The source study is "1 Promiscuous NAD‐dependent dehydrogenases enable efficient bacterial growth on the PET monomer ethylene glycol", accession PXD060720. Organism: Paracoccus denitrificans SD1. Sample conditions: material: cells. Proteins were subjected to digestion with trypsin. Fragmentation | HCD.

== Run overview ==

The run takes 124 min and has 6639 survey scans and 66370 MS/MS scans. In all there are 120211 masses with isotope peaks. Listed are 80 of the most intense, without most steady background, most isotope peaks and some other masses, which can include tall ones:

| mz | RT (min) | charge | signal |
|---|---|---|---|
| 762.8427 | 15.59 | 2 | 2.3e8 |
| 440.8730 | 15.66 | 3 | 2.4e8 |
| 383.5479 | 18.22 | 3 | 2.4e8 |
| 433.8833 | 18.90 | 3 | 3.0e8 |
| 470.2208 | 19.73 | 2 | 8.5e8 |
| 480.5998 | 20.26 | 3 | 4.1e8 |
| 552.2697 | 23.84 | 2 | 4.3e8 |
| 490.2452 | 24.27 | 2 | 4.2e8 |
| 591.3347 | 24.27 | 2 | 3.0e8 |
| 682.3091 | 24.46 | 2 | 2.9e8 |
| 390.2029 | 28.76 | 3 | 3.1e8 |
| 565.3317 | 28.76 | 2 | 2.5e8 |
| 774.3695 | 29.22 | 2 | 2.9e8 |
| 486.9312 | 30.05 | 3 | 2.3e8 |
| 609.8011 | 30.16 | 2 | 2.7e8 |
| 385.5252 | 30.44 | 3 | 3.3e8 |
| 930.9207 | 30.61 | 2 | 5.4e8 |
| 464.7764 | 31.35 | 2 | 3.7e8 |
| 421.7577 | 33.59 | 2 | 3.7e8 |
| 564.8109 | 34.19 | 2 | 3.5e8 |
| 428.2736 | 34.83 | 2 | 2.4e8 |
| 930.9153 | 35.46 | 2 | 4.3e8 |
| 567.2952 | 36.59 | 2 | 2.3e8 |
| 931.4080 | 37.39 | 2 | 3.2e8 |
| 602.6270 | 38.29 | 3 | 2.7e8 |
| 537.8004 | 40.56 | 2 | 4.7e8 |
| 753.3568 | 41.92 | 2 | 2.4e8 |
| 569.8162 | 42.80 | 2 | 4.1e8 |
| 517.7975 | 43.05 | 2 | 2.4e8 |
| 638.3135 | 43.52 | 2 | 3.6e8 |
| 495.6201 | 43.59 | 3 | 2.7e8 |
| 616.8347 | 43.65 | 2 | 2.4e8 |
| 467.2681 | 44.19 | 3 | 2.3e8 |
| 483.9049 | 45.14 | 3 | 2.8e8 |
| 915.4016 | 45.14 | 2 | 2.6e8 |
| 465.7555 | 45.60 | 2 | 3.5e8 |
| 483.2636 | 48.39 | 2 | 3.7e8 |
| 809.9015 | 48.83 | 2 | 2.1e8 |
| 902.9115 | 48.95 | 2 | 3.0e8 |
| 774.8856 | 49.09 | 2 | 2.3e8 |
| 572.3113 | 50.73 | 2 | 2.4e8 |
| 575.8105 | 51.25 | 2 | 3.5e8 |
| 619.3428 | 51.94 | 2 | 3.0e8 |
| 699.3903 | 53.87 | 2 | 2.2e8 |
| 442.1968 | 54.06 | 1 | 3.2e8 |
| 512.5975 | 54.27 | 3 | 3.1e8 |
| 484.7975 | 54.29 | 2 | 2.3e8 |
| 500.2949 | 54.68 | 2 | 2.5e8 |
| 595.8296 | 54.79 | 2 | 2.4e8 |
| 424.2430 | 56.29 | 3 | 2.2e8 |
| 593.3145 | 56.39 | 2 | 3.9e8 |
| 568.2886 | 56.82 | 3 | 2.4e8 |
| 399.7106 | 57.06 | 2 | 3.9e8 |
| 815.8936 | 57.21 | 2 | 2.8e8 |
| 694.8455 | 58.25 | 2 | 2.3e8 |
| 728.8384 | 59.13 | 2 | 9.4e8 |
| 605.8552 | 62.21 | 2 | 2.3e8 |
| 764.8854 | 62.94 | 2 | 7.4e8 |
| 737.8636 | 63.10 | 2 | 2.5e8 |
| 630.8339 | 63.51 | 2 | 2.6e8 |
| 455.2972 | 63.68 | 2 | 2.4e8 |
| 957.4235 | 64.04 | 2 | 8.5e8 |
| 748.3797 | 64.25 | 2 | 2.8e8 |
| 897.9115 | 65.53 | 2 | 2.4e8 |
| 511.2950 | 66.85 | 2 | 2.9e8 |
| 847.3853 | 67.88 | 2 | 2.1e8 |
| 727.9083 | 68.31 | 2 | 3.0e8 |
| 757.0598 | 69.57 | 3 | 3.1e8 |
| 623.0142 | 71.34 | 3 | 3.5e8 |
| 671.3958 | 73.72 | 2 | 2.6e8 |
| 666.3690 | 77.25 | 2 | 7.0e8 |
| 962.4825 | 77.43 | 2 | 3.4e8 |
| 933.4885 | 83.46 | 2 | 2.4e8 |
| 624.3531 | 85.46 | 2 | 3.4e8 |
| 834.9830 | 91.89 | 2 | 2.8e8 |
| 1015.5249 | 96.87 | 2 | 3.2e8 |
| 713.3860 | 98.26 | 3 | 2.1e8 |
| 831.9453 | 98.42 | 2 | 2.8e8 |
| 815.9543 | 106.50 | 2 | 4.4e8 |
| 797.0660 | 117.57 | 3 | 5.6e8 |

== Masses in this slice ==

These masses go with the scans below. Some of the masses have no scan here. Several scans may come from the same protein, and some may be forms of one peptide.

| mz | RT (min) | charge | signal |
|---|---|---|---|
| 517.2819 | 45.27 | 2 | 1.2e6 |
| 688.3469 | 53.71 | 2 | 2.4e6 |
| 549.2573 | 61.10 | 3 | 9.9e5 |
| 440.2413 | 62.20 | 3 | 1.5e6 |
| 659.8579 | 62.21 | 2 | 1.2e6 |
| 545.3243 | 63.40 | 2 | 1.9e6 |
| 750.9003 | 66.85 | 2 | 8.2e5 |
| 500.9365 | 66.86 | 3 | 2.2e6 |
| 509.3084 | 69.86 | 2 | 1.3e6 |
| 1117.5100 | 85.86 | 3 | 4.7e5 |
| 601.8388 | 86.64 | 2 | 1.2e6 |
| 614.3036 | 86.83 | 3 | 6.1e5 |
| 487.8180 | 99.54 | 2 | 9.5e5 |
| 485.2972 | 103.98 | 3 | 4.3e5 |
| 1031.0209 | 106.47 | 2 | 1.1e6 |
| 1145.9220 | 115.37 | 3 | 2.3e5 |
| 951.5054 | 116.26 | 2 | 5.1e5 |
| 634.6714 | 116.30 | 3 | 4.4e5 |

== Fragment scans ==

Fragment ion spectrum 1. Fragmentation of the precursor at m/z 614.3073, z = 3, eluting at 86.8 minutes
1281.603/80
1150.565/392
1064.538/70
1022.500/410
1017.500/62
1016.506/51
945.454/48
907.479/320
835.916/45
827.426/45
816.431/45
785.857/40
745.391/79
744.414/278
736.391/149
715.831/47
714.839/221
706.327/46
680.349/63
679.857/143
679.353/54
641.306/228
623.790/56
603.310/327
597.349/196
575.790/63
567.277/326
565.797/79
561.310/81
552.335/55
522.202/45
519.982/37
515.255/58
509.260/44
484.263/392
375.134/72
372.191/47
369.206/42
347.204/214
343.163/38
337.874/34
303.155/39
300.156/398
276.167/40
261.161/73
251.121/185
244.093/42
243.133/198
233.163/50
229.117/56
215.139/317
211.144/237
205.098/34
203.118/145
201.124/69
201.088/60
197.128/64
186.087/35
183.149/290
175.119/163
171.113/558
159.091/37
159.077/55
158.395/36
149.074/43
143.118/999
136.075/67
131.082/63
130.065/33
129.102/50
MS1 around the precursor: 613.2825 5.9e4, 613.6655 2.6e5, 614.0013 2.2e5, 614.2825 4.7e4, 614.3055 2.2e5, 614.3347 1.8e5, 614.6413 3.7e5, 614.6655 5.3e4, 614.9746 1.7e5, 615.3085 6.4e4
Best candidate: AVEIFMQDYFLHATR
Estimated confidence: 99%
Interpreted peaks:
175.119 → y1
276.167 → y2
347.204 → y3
484.263 → y4
597.349 → y5
744.414 → y6
907.479 → y7
1022.500 → y8
1150.565 → y9
575.790 → y9^2
1281.603 → y10
641.306 → y10^2
714.839 → y11^2
171.113 → b2
300.156 → b3
567.277 → y9-NH3^2
706.327 → y11-NH3^2
143.118 → a2
201.124 → int VE-CO
215.139 → int EI-CO
229.117 → int VE
233.163 → int IF-CO
243.133 → int EI
244.093 → int QD
261.161 → int IF
375.134 → int MQD
522.202 → int FMQD
136.075 → Y immonium

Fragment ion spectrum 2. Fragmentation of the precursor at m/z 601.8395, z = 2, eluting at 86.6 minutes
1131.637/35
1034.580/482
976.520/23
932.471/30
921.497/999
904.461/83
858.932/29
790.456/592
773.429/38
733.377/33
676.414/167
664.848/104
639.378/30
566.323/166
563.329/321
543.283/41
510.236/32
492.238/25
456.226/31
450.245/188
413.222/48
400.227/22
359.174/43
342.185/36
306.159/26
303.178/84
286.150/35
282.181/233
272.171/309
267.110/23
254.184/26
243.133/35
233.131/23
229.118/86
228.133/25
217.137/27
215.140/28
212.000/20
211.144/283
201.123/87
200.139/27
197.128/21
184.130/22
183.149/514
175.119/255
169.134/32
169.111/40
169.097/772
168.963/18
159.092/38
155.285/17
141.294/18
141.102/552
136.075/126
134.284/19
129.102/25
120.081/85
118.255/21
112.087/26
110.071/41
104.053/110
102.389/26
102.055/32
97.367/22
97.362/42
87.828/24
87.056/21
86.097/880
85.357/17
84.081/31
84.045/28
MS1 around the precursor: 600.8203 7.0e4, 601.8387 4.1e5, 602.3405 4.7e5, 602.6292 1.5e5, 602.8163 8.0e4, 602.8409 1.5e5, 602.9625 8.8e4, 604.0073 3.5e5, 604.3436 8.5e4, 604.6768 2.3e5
Best candidate: APIMNLLFQR
Estimated confidence: 99%
Interpreted peaks:
175.119 → y1
303.178 → y2
450.245 → y3
563.329 → y4
676.414 → y5
790.456 → y6
921.497 → y7
1034.580 → y8
1131.637 → y9
566.323 → y9^2
169.097 → b2
282.181 → b3
413.222 → b4
286.150 → y2-NH3
773.429 → y6-NH3
510.236 → b5-NH3
141.102 → a2
254.184 → a3
183.149 → int PI-CO
200.139 → int NL-CO
211.144 → int PI
228.133 → int NL
342.185 → int PIM
359.174 → int IMN
456.226 → int PIMN
84.045 → Q-NH3 immonium
86.097 → L/I immonium
87.056 → N immonium
104.053 → M immonium
112.087 → R-NH3 immonium
120.081 → F immonium

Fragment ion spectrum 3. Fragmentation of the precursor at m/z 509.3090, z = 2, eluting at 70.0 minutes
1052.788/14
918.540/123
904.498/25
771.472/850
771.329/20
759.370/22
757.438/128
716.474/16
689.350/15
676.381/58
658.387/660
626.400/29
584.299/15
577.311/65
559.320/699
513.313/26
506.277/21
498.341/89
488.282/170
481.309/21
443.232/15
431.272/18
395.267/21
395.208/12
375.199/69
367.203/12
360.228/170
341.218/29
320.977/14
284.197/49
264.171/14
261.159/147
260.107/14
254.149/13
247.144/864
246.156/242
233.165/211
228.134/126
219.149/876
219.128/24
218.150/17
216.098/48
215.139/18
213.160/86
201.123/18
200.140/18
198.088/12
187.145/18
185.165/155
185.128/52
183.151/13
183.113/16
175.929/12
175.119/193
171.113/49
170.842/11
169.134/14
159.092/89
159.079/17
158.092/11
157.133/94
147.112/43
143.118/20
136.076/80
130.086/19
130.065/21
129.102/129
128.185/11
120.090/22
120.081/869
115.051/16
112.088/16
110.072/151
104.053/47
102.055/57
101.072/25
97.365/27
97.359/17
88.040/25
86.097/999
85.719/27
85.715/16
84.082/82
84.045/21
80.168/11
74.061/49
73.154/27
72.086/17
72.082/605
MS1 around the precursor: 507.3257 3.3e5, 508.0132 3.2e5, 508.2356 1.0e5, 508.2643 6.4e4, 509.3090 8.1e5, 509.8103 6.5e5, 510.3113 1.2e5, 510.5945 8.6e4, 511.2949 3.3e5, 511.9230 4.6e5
Best candidate: VFLVALEAR
Estimated confidence: 99%
Interpreted peaks:
175.119 → y1
246.156 → y2
375.199 → y3
488.282 → y4
559.320 → y5
658.387 → y6
771.472 → y7
918.540 → y8
247.144 → b2
360.228 → b3
158.092 → y1-NH3
219.149 → a2
143.118 → int VA-CO
157.133 → int AL-CO
171.113 → int VA
185.128 → int AL
185.165 → int LV-CO
213.160 → int LV
233.165 → int FL-CO
261.159 → int FL
284.197 → int LVA
72.082 → V immonium
84.045 → E-H2O immonium
86.097 → L/I immonium
102.055 → E immonium
112.088 → R-NH3 immonium
120.081 → F immonium

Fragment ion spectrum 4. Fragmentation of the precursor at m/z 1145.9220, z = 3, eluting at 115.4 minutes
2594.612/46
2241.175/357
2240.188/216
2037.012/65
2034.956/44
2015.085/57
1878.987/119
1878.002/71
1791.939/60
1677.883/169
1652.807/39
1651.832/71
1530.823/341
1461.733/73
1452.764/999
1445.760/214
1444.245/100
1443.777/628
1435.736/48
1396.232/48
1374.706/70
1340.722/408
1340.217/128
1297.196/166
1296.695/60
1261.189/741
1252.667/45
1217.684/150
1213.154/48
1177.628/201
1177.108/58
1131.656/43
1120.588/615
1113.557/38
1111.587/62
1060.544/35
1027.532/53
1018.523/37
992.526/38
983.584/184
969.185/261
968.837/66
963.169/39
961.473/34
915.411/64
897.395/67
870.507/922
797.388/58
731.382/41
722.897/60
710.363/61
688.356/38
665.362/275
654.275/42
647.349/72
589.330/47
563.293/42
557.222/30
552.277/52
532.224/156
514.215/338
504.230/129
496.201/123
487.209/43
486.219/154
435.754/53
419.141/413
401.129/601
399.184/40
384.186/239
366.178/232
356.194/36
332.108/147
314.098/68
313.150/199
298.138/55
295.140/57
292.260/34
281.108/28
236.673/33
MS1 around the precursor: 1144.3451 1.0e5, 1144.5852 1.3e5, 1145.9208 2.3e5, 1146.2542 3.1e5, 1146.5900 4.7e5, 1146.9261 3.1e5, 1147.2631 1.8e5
Best candidate: DTDSLPQSAPALPGAHSLFSPESFLPALTEALR
Estimated confidence: 99%
Interpreted peaks:
589.330 → y5
870.507 → y8
435.754 → y8^2
983.584 → y9
1217.684 → y11
1443.777 → y13
1530.823 → y14
1677.883 → y15
1878.002 → y17
2015.085 → y18
2240.188 → y21
1120.588 → y21^2
1177.108 → y22^2
1261.189 → y24^2
1296.695 → y25^2
1340.217 → y26^2
1452.764 → y28^2
332.108 → b3
419.141 → b4
532.224 → b5
915.411 → b9
665.362 → y12-NH3^2
1111.587 → y21-H2O^2
1252.667 → y24-NH3^2
1444.245 → y28-NH3^2
1651.832 → y32-H2O^2
314.098 → b3-H2O
401.129 → b4-H2O
514.215 → b5-H2O
897.395 → b9-H2O
504.230 → a5
295.140 → int PQS-H2O
313.150 → int PQS
384.186 → int PQSA
552.277 → int PQSAPA
563.293 → int PGAHSL
1297.196 → y25^2+i
2241.175 → y21+i

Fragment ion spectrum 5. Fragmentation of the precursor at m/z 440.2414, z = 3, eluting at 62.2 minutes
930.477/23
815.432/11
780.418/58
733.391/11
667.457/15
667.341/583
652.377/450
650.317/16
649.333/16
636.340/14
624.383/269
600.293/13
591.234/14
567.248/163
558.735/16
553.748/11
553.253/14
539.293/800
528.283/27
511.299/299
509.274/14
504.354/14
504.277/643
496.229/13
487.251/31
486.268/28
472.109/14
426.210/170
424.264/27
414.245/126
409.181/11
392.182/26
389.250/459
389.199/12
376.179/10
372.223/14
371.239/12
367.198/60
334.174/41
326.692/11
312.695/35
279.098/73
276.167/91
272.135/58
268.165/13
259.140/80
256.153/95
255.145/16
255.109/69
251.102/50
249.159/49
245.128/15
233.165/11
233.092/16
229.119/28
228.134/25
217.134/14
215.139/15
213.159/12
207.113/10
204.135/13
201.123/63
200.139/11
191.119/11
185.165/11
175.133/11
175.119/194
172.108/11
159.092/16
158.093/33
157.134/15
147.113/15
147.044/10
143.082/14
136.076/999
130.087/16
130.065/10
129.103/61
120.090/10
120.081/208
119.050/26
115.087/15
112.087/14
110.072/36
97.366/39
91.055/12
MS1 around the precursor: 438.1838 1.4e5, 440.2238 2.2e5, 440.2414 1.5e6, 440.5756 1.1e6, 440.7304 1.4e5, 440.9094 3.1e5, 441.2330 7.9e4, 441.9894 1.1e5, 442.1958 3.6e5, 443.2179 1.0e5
Best candidate: DRPGLLYDLTR
Estimated confidence: 99%
Interpreted peaks:
175.119 → y1
276.167 → y2
389.250 → y3
504.277 → y4
667.341 → y5
334.174 → y5^2
780.418 → y6
272.135 → b2
426.210 → b4
539.293 → b5
652.377 → b6
326.692 → b6^2
158.093 → y1-NH3
259.140 → y2-NH3
371.239 → y3-H2O
372.223 → y3-NH3
486.268 → y4-H2O
487.251 → y4-NH3
649.333 → y5-H2O
650.317 → y5-NH3
255.109 → b2-NH3
409.181 → b4-NH3
511.299 → a5
624.383 → a6
201.123 → int DL-CO
215.139 → int LT
229.119 → int DL
251.102 → int YD-CO
268.165 → int PGL
279.098 → int YD
392.182 → int LYD
424.264 → int RPGL
112.087 → R-NH3 immonium
136.076 → Y immonium

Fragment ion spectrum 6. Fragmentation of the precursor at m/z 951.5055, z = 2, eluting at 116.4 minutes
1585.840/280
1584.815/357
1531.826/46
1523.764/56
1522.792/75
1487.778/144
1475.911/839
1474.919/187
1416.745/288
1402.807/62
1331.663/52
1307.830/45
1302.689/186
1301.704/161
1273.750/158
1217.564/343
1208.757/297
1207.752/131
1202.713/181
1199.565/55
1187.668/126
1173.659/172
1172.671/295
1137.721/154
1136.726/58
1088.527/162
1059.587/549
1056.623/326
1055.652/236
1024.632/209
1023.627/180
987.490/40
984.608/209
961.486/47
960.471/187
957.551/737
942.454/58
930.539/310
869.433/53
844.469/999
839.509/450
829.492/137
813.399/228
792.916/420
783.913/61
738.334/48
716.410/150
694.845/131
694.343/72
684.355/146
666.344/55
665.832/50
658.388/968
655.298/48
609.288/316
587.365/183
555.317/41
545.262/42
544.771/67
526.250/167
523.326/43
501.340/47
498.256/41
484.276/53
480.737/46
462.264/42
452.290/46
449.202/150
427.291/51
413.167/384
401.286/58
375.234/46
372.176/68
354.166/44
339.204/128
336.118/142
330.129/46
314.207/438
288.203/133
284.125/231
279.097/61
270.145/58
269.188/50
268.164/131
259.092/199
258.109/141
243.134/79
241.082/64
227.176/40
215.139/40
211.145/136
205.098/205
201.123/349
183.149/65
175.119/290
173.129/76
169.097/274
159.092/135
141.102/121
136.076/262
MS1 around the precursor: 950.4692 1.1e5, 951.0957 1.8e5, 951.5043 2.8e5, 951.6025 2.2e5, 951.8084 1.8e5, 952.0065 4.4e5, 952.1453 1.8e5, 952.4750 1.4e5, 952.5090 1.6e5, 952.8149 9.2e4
Best candidate: FGLPADEIETIEWLIR
Estimated confidence: 99%
Interpreted peaks:
175.119 → y1
288.203 → y2
401.286 → y3
587.365 → y4
716.410 → y5
829.492 → y6
930.539 → y7
1059.587 → y8
1172.671 → y9
1301.704 → y10
1416.745 → y11
1487.778 → y12
1584.815 → y13
792.916 → y13^2
205.098 → b2
783.913 → y13-H2O^2
268.164 → int GLP
284.125 → int PAD
339.204 → int GLPA
413.167 → int PADE
526.250 → int PADEI
655.298 → int PADEIE
159.092 → W immonium
Probable second peptide in the scan: EEIEEAFAGEIIALAGLK (2+), giving b2 259.092, b3 372.176, y5 501.340, y10 984.608, y11 1055.652, y12 1202.713, y13 1273.750

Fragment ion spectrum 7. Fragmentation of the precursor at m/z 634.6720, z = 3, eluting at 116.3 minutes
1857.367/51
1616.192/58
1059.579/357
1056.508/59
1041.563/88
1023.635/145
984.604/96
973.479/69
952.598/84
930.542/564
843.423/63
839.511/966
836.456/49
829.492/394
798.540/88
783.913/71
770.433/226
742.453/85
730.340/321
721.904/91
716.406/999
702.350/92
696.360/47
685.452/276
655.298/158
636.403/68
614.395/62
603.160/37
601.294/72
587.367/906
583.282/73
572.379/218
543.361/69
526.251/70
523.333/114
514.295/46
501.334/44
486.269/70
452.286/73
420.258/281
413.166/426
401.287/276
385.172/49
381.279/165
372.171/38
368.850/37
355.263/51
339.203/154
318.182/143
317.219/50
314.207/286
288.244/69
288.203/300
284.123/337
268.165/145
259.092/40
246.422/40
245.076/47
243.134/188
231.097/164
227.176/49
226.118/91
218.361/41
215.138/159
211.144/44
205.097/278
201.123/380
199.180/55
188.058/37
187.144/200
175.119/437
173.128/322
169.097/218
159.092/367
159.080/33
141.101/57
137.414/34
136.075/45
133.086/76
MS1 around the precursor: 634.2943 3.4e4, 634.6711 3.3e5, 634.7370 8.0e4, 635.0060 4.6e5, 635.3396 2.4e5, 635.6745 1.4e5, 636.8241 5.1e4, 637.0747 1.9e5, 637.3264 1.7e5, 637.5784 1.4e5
The same neutral mass as scan 6, in a different charge state and at about the same time. The peaks in common include scan 6's y1, y2, y3, y4, y5, y6, y7 and y8.
Best candidate: FGLPADEIETIEWLIR
Estimated confidence: 99%
Interpreted peaks:
175.119 → y1
288.203 → y2
401.287 → y3
587.367 → y4
716.406 → y5
829.492 → y6
930.542 → y7
1059.579 → y8
205.097 → b2
318.182 → b3
486.269 → b5
601.294 → b6
730.340 → b7
843.423 → b8
1041.563 → y8-H2O
783.913 → y13-H2O^2
583.282 → b6-H2O
702.350 → a7
141.101 → int PA-CO
169.097 → int PA
187.144 → int TI-CO
199.180 → int LI-CO
211.144 → int LP
215.138 → int TI
227.176 → int LI
231.097 → int ET
243.134 → int EI
245.076 → int DE
268.165 → int GLP
284.123 → int PAD
339.203 → int GLPA
413.166 → int PADE
526.251 → int PADEI
159.092 → W immonium

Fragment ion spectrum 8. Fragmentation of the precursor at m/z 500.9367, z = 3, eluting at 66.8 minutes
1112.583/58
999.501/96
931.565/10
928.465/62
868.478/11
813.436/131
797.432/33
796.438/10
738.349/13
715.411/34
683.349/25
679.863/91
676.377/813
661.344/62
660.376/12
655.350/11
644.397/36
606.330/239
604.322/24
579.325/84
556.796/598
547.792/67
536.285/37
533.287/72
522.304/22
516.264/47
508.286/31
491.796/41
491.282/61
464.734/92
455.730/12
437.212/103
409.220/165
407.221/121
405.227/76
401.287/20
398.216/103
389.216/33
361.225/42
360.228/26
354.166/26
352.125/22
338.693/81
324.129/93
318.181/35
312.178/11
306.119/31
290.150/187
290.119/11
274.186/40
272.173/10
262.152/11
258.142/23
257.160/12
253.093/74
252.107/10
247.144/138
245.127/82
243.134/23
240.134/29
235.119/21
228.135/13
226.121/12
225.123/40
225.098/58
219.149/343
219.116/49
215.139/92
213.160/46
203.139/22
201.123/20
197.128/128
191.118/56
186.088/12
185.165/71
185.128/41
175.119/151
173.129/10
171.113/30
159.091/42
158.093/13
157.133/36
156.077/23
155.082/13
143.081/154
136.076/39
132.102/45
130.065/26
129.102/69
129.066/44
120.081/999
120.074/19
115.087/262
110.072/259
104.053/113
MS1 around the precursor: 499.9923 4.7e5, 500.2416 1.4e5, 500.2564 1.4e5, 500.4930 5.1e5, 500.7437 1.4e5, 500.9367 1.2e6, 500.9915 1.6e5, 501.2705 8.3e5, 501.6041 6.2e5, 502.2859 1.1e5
Best candidate: AAFVLADHPGIFSR
Estimated confidence: 99%
Interpreted peaks:
175.119 → y1
262.152 → y2
409.220 → y3
522.304 → y4
579.325 → y5
676.377 → y6
338.693 → y6^2
813.436 → y7
407.221 → y7^2
928.465 → y8
464.734 → y8^2
999.501 → y9
1112.583 → y10
556.796 → y10^2
606.330 → y11^2
679.863 → y12^2
143.081 → b2
290.150 → b3
389.216 → b4
158.093 → y1-NH3
245.127 → y2-NH3
398.216 → y7-H2O^2
455.730 → y8-H2O^2
547.792 → y10-H2O^2
115.087 → a2
361.225 → a4
155.082 → int PG
157.133 → int LA-CO
171.113 → int GI
185.128 → int LA
185.165 → int VL-CO
213.160 → int VL
219.149 → int FV-CO
225.098 → int DH-CO
235.119 → int HP
247.144 → int FV
253.093 → int DH
318.181 → int AFV
324.129 → int ADH
360.228 → int FVL
405.227 → int HPGI
437.212 → int LADH
110.072 → H immonium
120.081 → F immonium

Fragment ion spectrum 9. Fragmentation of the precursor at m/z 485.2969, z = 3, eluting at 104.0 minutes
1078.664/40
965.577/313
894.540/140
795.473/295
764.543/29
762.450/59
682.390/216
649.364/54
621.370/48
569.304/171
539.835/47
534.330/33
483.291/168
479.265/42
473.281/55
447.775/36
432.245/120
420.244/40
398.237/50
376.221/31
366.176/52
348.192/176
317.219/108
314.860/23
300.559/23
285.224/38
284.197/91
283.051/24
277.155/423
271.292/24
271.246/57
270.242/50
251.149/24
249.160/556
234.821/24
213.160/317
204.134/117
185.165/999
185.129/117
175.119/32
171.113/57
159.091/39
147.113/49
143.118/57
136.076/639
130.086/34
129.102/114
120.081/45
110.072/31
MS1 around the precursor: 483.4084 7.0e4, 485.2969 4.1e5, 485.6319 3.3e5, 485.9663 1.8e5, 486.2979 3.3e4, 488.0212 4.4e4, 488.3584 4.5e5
Best candidate: VIYLAVLLHDIGK
Estimated confidence: 99%
Interpreted peaks:
147.113 → y1
204.134 → y2
317.219 → y3
432.245 → y4
569.304 → y5
682.390 → y6
795.473 → y7
398.237 → y7^2
894.540 → y8
447.775 → y8^2
965.577 → y9
483.291 → y9^2
1078.664 → y10
539.835 → y10^2
621.370 → y11^2
213.160 → b2
376.221 → b3
129.102 → y1-H2O
130.086 → y1-NH3
185.165 → a2
143.118 → int AV-CO
171.113 → int AV
185.129 → int LA
249.160 → int IY-CO
251.149 → int LH
277.155 → int IY
284.197 → int LAV
348.192 → int YLA
366.176 → int LHD
479.265 → int LLHD
110.072 → H immonium
136.076 → Y immonium

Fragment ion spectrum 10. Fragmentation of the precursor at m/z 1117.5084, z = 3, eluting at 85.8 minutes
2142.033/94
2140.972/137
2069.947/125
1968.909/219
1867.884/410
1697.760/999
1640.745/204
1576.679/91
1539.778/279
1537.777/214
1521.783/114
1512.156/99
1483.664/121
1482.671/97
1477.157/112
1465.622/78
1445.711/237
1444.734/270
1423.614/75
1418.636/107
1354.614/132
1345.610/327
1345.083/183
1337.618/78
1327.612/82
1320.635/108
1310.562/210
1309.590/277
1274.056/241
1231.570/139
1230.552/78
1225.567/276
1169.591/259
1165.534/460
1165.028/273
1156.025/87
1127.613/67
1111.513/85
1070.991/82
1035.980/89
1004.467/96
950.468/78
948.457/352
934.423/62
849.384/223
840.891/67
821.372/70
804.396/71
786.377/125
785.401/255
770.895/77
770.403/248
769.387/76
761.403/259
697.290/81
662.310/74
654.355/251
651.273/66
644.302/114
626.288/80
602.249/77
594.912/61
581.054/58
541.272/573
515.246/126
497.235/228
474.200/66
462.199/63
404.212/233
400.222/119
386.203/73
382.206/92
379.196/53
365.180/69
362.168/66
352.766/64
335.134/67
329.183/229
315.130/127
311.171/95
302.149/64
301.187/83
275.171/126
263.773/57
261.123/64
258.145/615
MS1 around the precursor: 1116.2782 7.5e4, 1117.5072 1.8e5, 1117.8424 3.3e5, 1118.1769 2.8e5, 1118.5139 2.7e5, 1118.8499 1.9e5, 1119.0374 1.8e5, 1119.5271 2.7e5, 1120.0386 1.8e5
Best candidate: no confident match

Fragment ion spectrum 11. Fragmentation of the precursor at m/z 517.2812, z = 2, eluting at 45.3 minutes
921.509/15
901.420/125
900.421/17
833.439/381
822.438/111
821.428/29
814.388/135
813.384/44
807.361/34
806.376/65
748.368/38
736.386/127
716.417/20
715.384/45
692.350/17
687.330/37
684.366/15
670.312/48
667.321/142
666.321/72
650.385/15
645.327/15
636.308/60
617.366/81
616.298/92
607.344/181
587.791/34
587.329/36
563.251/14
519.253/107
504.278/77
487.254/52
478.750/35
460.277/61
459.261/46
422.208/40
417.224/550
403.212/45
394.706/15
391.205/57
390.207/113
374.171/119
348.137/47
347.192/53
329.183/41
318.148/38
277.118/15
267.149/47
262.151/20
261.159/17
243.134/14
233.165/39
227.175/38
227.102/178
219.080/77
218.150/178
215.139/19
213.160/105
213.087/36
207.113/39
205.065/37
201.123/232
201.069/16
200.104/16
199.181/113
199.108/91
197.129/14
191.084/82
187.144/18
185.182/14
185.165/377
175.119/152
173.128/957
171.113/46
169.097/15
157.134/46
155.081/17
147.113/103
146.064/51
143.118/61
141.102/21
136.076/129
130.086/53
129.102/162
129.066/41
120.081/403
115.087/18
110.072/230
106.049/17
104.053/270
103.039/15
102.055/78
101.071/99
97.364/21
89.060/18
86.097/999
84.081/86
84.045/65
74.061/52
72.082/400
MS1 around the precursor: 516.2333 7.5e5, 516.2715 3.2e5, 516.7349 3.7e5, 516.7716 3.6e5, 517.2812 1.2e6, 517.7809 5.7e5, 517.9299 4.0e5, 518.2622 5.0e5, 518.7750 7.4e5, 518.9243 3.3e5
Best candidate: TVPEFIEAK
Estimated confidence: 99%
Interpreted peaks:
147.113 → y1
218.150 → y2
347.192 → y3
460.277 → y4
607.344 → y5
736.386 → y6
833.439 → y7
417.224 → y7^2
201.123 → b2
129.102 → y1-H2O
130.086 → y1-NH3
329.183 → y3-H2O
74.061 → a1
173.128 → a2
197.129 → int VP
199.108 → int PE-CO
215.139 → int IE-CO
227.102 → int PE
233.165 → int FI-CO
243.134 → int IE
261.159 → int FI
277.118 → int EF
374.171 → int PEF
487.254 → int PEFI
616.298 → int PEFIE
687.330 → int PEFIEA
72.082 → V immonium
84.045 → E-H2O immonium
84.081 → K-NH3 immonium
86.097 → L/I immonium
102.055 → E immonium
120.081 → F immonium
Probable second peptide in the scan: MSFFEGSAR (2+), giving y1 175.119, b2 219.080, y4 390.207, y5 519.253, y6 666.321, y7 813.384, y8 900.421

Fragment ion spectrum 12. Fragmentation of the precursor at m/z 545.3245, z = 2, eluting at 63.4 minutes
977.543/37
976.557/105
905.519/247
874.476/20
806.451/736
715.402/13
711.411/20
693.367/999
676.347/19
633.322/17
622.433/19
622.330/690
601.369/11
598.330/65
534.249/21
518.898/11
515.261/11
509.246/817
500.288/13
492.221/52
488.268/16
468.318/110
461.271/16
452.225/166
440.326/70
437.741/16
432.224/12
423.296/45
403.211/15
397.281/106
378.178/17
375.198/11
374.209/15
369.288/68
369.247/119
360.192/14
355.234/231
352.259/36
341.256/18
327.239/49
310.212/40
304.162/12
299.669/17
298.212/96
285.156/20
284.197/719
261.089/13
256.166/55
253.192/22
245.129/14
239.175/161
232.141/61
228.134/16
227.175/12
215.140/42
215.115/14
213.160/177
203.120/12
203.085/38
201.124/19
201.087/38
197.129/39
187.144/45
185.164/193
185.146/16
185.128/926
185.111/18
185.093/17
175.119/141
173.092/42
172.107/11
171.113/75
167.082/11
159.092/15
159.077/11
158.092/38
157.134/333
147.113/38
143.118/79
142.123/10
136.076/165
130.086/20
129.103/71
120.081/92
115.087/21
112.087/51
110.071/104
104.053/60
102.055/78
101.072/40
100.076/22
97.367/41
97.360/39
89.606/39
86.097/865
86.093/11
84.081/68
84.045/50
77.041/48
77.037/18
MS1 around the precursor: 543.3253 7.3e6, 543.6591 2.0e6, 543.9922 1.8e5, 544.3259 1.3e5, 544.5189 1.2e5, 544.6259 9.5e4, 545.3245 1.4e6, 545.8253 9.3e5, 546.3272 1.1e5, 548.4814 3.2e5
Best candidate: LAVLAIGGYGR
Estimated confidence: 99%
Interpreted peaks:
175.119 → y1
232.141 → y2
452.225 → y4
509.246 → y5
622.330 → y6
693.367 → y7
806.451 → y8
905.519 → y9
976.557 → y10
185.128 → b2
284.197 → b3
397.281 → b4
468.318 → b5
158.092 → y1-NH3
215.115 → y2-NH3
378.178 → y3-NH3
492.221 → y5-NH3
676.347 → y7-NH3
157.134 → a2
369.288 → a4
440.326 → a5
143.118 → int AV-CO
171.113 → int AV
185.164 → int VL-CO
213.160 → int VL
228.134 → int IGG
298.212 → int LAI
355.234 → int AVLA
86.097 → L/I immonium
112.087 → R-NH3 immonium
136.076 → Y immonium

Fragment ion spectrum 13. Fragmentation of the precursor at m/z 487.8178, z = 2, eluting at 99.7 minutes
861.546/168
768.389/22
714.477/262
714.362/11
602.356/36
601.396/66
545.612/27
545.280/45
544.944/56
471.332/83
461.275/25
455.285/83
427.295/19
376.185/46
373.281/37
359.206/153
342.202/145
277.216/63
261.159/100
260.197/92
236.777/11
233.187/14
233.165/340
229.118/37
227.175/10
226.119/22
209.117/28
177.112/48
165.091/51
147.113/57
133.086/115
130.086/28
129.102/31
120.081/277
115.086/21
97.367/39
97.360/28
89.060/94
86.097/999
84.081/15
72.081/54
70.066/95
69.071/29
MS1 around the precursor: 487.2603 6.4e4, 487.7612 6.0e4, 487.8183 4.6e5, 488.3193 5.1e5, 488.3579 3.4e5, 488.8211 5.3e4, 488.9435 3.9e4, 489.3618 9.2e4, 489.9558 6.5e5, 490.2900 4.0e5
Best candidate: IFLDLLLK
Estimated confidence: 99%
Interpreted peaks:
147.113 → y1
260.197 → y2
373.281 → y3
601.396 → y5
714.477 → y6
861.546 → y7
261.159 → b2
602.356 → b5
129.102 → y1-H2O
130.086 → y1-NH3
233.165 → a2
227.175 → int LL
229.118 → int LD
342.202 → int LDL
376.185 → int FLD
455.285 → int LDLL
84.081 → K-NH3 immonium
86.097 → L/I immonium
120.081 → F immonium

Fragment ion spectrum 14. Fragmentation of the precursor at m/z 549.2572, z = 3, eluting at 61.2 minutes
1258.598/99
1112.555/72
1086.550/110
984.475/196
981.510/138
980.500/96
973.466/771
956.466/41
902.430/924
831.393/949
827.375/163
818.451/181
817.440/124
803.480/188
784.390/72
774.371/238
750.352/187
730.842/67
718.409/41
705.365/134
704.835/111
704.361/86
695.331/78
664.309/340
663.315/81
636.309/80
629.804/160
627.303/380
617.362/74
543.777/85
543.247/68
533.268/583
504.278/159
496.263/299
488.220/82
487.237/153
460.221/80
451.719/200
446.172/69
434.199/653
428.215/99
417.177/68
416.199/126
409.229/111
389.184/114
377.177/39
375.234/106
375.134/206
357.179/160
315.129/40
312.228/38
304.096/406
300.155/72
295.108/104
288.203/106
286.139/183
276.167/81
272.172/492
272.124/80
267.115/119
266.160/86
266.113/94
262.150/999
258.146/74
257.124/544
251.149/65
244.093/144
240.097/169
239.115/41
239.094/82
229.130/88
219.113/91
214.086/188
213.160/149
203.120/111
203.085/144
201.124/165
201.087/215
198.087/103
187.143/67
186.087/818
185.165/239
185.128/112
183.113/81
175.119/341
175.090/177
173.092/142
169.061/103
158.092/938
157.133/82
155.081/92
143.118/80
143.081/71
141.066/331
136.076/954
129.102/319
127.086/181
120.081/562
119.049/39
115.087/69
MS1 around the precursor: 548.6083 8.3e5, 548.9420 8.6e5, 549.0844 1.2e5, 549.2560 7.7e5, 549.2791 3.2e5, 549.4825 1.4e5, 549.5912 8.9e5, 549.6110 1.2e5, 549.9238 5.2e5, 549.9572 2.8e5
Best candidate: NAAMGDIAAGFMSHPR
Estimated confidence: 99%
Interpreted peaks:
175.119 → y1
272.172 → y2
409.229 → y3
496.263 → y4
627.303 → y5
774.371 → y6
831.393 → y7
416.199 → y7^2
902.430 → y8
451.719 → y8^2
973.466 → y9
487.237 → y9^2
1086.550 → y10
543.777 → y10^2
1258.598 → y12
629.804 → y12^2
730.842 → y14^2
186.087 → b2
257.124 → b3
169.061 → b2-NH3
239.115 → b3-H2O
240.097 → b3-NH3
158.092 → a2
229.130 → a3
115.087 → int AA-CO
143.081 → int AA
157.133 → int IA-CO
175.090 → int AM-CO
185.128 → int IA
203.085 → int AM
286.139 → int GDI
300.155 → int DIA
304.096 → int MGD
357.179 → int GDIA
375.134 → int AMGD
417.177 → int MGDI
120.081 → F immonium
Probable second peptide in the scan: IKEEFGIYMVGDSR (3+), giving y2 262.150, y3 377.177, y4 434.199, y5 533.268, y6 664.309, b6 704.361, b7 817.440, y7 827.375

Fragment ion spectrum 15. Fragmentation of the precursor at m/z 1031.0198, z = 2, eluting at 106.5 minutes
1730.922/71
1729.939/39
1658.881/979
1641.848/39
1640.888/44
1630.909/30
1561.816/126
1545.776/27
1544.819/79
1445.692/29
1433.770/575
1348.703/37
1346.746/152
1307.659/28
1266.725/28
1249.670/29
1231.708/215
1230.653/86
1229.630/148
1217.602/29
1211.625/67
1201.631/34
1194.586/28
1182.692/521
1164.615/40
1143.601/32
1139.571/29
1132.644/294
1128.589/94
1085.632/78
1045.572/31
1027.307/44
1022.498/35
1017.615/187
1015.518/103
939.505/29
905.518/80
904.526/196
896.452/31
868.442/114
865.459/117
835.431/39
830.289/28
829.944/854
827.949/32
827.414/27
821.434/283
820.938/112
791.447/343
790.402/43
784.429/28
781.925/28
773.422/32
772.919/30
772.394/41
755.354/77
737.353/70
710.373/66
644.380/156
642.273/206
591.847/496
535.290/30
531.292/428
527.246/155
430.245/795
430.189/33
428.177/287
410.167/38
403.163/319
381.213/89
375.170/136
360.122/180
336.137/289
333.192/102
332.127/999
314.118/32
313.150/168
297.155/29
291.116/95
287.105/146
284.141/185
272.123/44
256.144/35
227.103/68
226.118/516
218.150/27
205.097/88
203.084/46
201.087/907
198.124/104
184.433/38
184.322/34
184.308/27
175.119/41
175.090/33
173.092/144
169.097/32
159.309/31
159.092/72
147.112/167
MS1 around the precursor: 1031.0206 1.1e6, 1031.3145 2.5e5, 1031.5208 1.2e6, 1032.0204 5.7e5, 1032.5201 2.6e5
Best candidate: AEMAPQSDVDLLFLTPWK
Estimated confidence: 99%
Interpreted peaks:
147.112 → y1
333.192 → y2
430.245 → y3
531.292 → y4
644.380 → y5
791.447 → y6
904.526 → y7
1017.615 → y8
1132.644 → y9
1231.708 → y10
1346.746 → y11
1433.770 → y12
1561.816 → y13
1658.881 → y14
829.944 → y14^2
1729.939 → y15
865.459 → y15^2
201.087 → b2
332.127 → b3
403.163 → b4
1544.819 → y13-NH3
1640.888 → y14-H2O
1641.848 → y14-NH3
820.938 → y14-H2O^2
821.434 → y14-NH3^2
314.118 → b3-H2O
173.092 → a2
375.170 → a4
1022.498 → precursor-NH3^2
169.097 → int AP
175.090 → int MA-CO
198.124 → int PQ-CO
203.084 → int MA
226.118 → int PQ
256.144 → int PW-CO
284.141 → int PW
297.155 → int APQ
313.150 → int PQS
428.177 → int PQSD
527.246 → int PQSDV
642.273 → int PQSDVD
159.092 → W immonium

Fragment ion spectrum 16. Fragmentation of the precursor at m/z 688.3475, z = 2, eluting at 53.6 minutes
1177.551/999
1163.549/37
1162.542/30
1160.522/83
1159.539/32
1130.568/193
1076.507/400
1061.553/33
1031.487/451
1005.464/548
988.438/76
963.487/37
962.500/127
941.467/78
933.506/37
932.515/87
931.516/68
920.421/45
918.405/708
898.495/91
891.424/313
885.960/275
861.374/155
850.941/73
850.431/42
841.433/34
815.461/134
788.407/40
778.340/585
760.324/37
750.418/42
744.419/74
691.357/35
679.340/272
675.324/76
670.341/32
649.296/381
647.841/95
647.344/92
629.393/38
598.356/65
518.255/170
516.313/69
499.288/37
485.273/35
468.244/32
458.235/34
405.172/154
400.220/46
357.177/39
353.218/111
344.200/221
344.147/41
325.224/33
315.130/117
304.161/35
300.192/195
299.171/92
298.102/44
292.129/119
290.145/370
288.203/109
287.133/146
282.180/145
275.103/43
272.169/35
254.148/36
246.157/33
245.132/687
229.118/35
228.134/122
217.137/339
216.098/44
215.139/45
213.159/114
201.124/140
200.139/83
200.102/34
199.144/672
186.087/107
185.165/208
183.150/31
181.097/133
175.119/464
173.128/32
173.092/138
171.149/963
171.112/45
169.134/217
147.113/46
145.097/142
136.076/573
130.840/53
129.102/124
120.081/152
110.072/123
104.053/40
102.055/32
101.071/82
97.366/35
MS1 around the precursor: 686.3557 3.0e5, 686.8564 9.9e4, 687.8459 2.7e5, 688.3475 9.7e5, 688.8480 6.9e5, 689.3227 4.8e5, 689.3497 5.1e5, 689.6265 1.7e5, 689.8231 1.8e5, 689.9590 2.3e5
Best candidate: VVTANLEMIDDR
Estimated confidence: 99%
Interpreted peaks:
175.119 → y1
290.145 → y2
405.172 → y3
518.255 → y4
649.296 → y5
778.340 → y6
891.424 → y7
1005.464 → y8
1076.507 → y9
1177.551 → y10
199.144 → b2
300.192 → b3
485.273 → b5
598.356 → b6
760.324 → y6-H2O
988.438 → y8-NH3
1159.539 → y10-H2O
1160.522 → y10-NH3
282.180 → b3-H2O
353.218 → b4-H2O
468.244 → b5-NH3
171.149 → a2
679.340 → precursor-H2O^2
145.097 → int TA-CO
173.092 → int TA
173.128 → int VT-CO
186.087 → int AN
200.139 → int NL-CO
201.124 → int VT
217.137 → int MI-CO
228.134 → int NL
229.118 → int ID
245.132 → int MI
287.133 → int TAN
299.171 → int ANL
344.147 → int IDD
357.177 → int NLE
400.220 → int TANL
102.055 → E immonium
104.053 → M immonium

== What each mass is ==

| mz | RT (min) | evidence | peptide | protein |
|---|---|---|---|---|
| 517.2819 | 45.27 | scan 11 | TVPEFIEAK | glnD |
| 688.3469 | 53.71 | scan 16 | VVTANLEMIDDR | glnD |
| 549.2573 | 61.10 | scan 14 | NAAMGDIAAGFMSHPR | glnD |
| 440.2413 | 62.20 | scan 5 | DRPGLLYDLTR | glnD |
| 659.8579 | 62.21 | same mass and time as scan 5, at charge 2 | DRPGLLYDLTR | glnD |
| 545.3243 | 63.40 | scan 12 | LAVLAIGGYGR | glnD |
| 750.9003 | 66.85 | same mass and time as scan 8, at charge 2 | AAFVLADHPGIFSR | glnD |
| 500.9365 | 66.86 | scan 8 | AAFVLADHPGIFSR | glnD |
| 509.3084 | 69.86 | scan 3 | VFLVALEAR | glnD |
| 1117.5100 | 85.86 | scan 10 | not assigned | - |
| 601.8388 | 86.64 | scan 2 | APIMNLLFQR | glnD |
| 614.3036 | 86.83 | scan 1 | AVEIFMQDYFLHATR | glnD |
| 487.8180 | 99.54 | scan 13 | IFLDLLLK | glnD |
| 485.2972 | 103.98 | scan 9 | VIYLAVLLHDIGK | glnD |
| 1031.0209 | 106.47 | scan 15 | AEMAPQSDVDLLFLTPWK | glnD |
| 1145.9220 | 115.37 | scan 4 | DTDSLPQSAPALPGAHSLFSPESFLPALTEALR | glnD |
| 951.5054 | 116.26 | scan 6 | FGLPADEIETIEWLIR | glnD |
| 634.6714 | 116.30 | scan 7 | FGLPADEIETIEWLIR | glnD |

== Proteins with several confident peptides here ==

- Scans 1, 2, 3, 4, 5, 6, 7, 8, 9, 11, 12, 13, 14, 15 and 16: 14 peptides of Bifunctional uridylyltransferase/uridylyl-removing enzyme (glnD, A1B928). These scans cover residues 5-37, 58-73, 113-141, 216-224, 336-350, 357-365, 370-379, 430-441, 451-458, 537-549, 570-585, 740-753 and 856-866 of its 936 residues.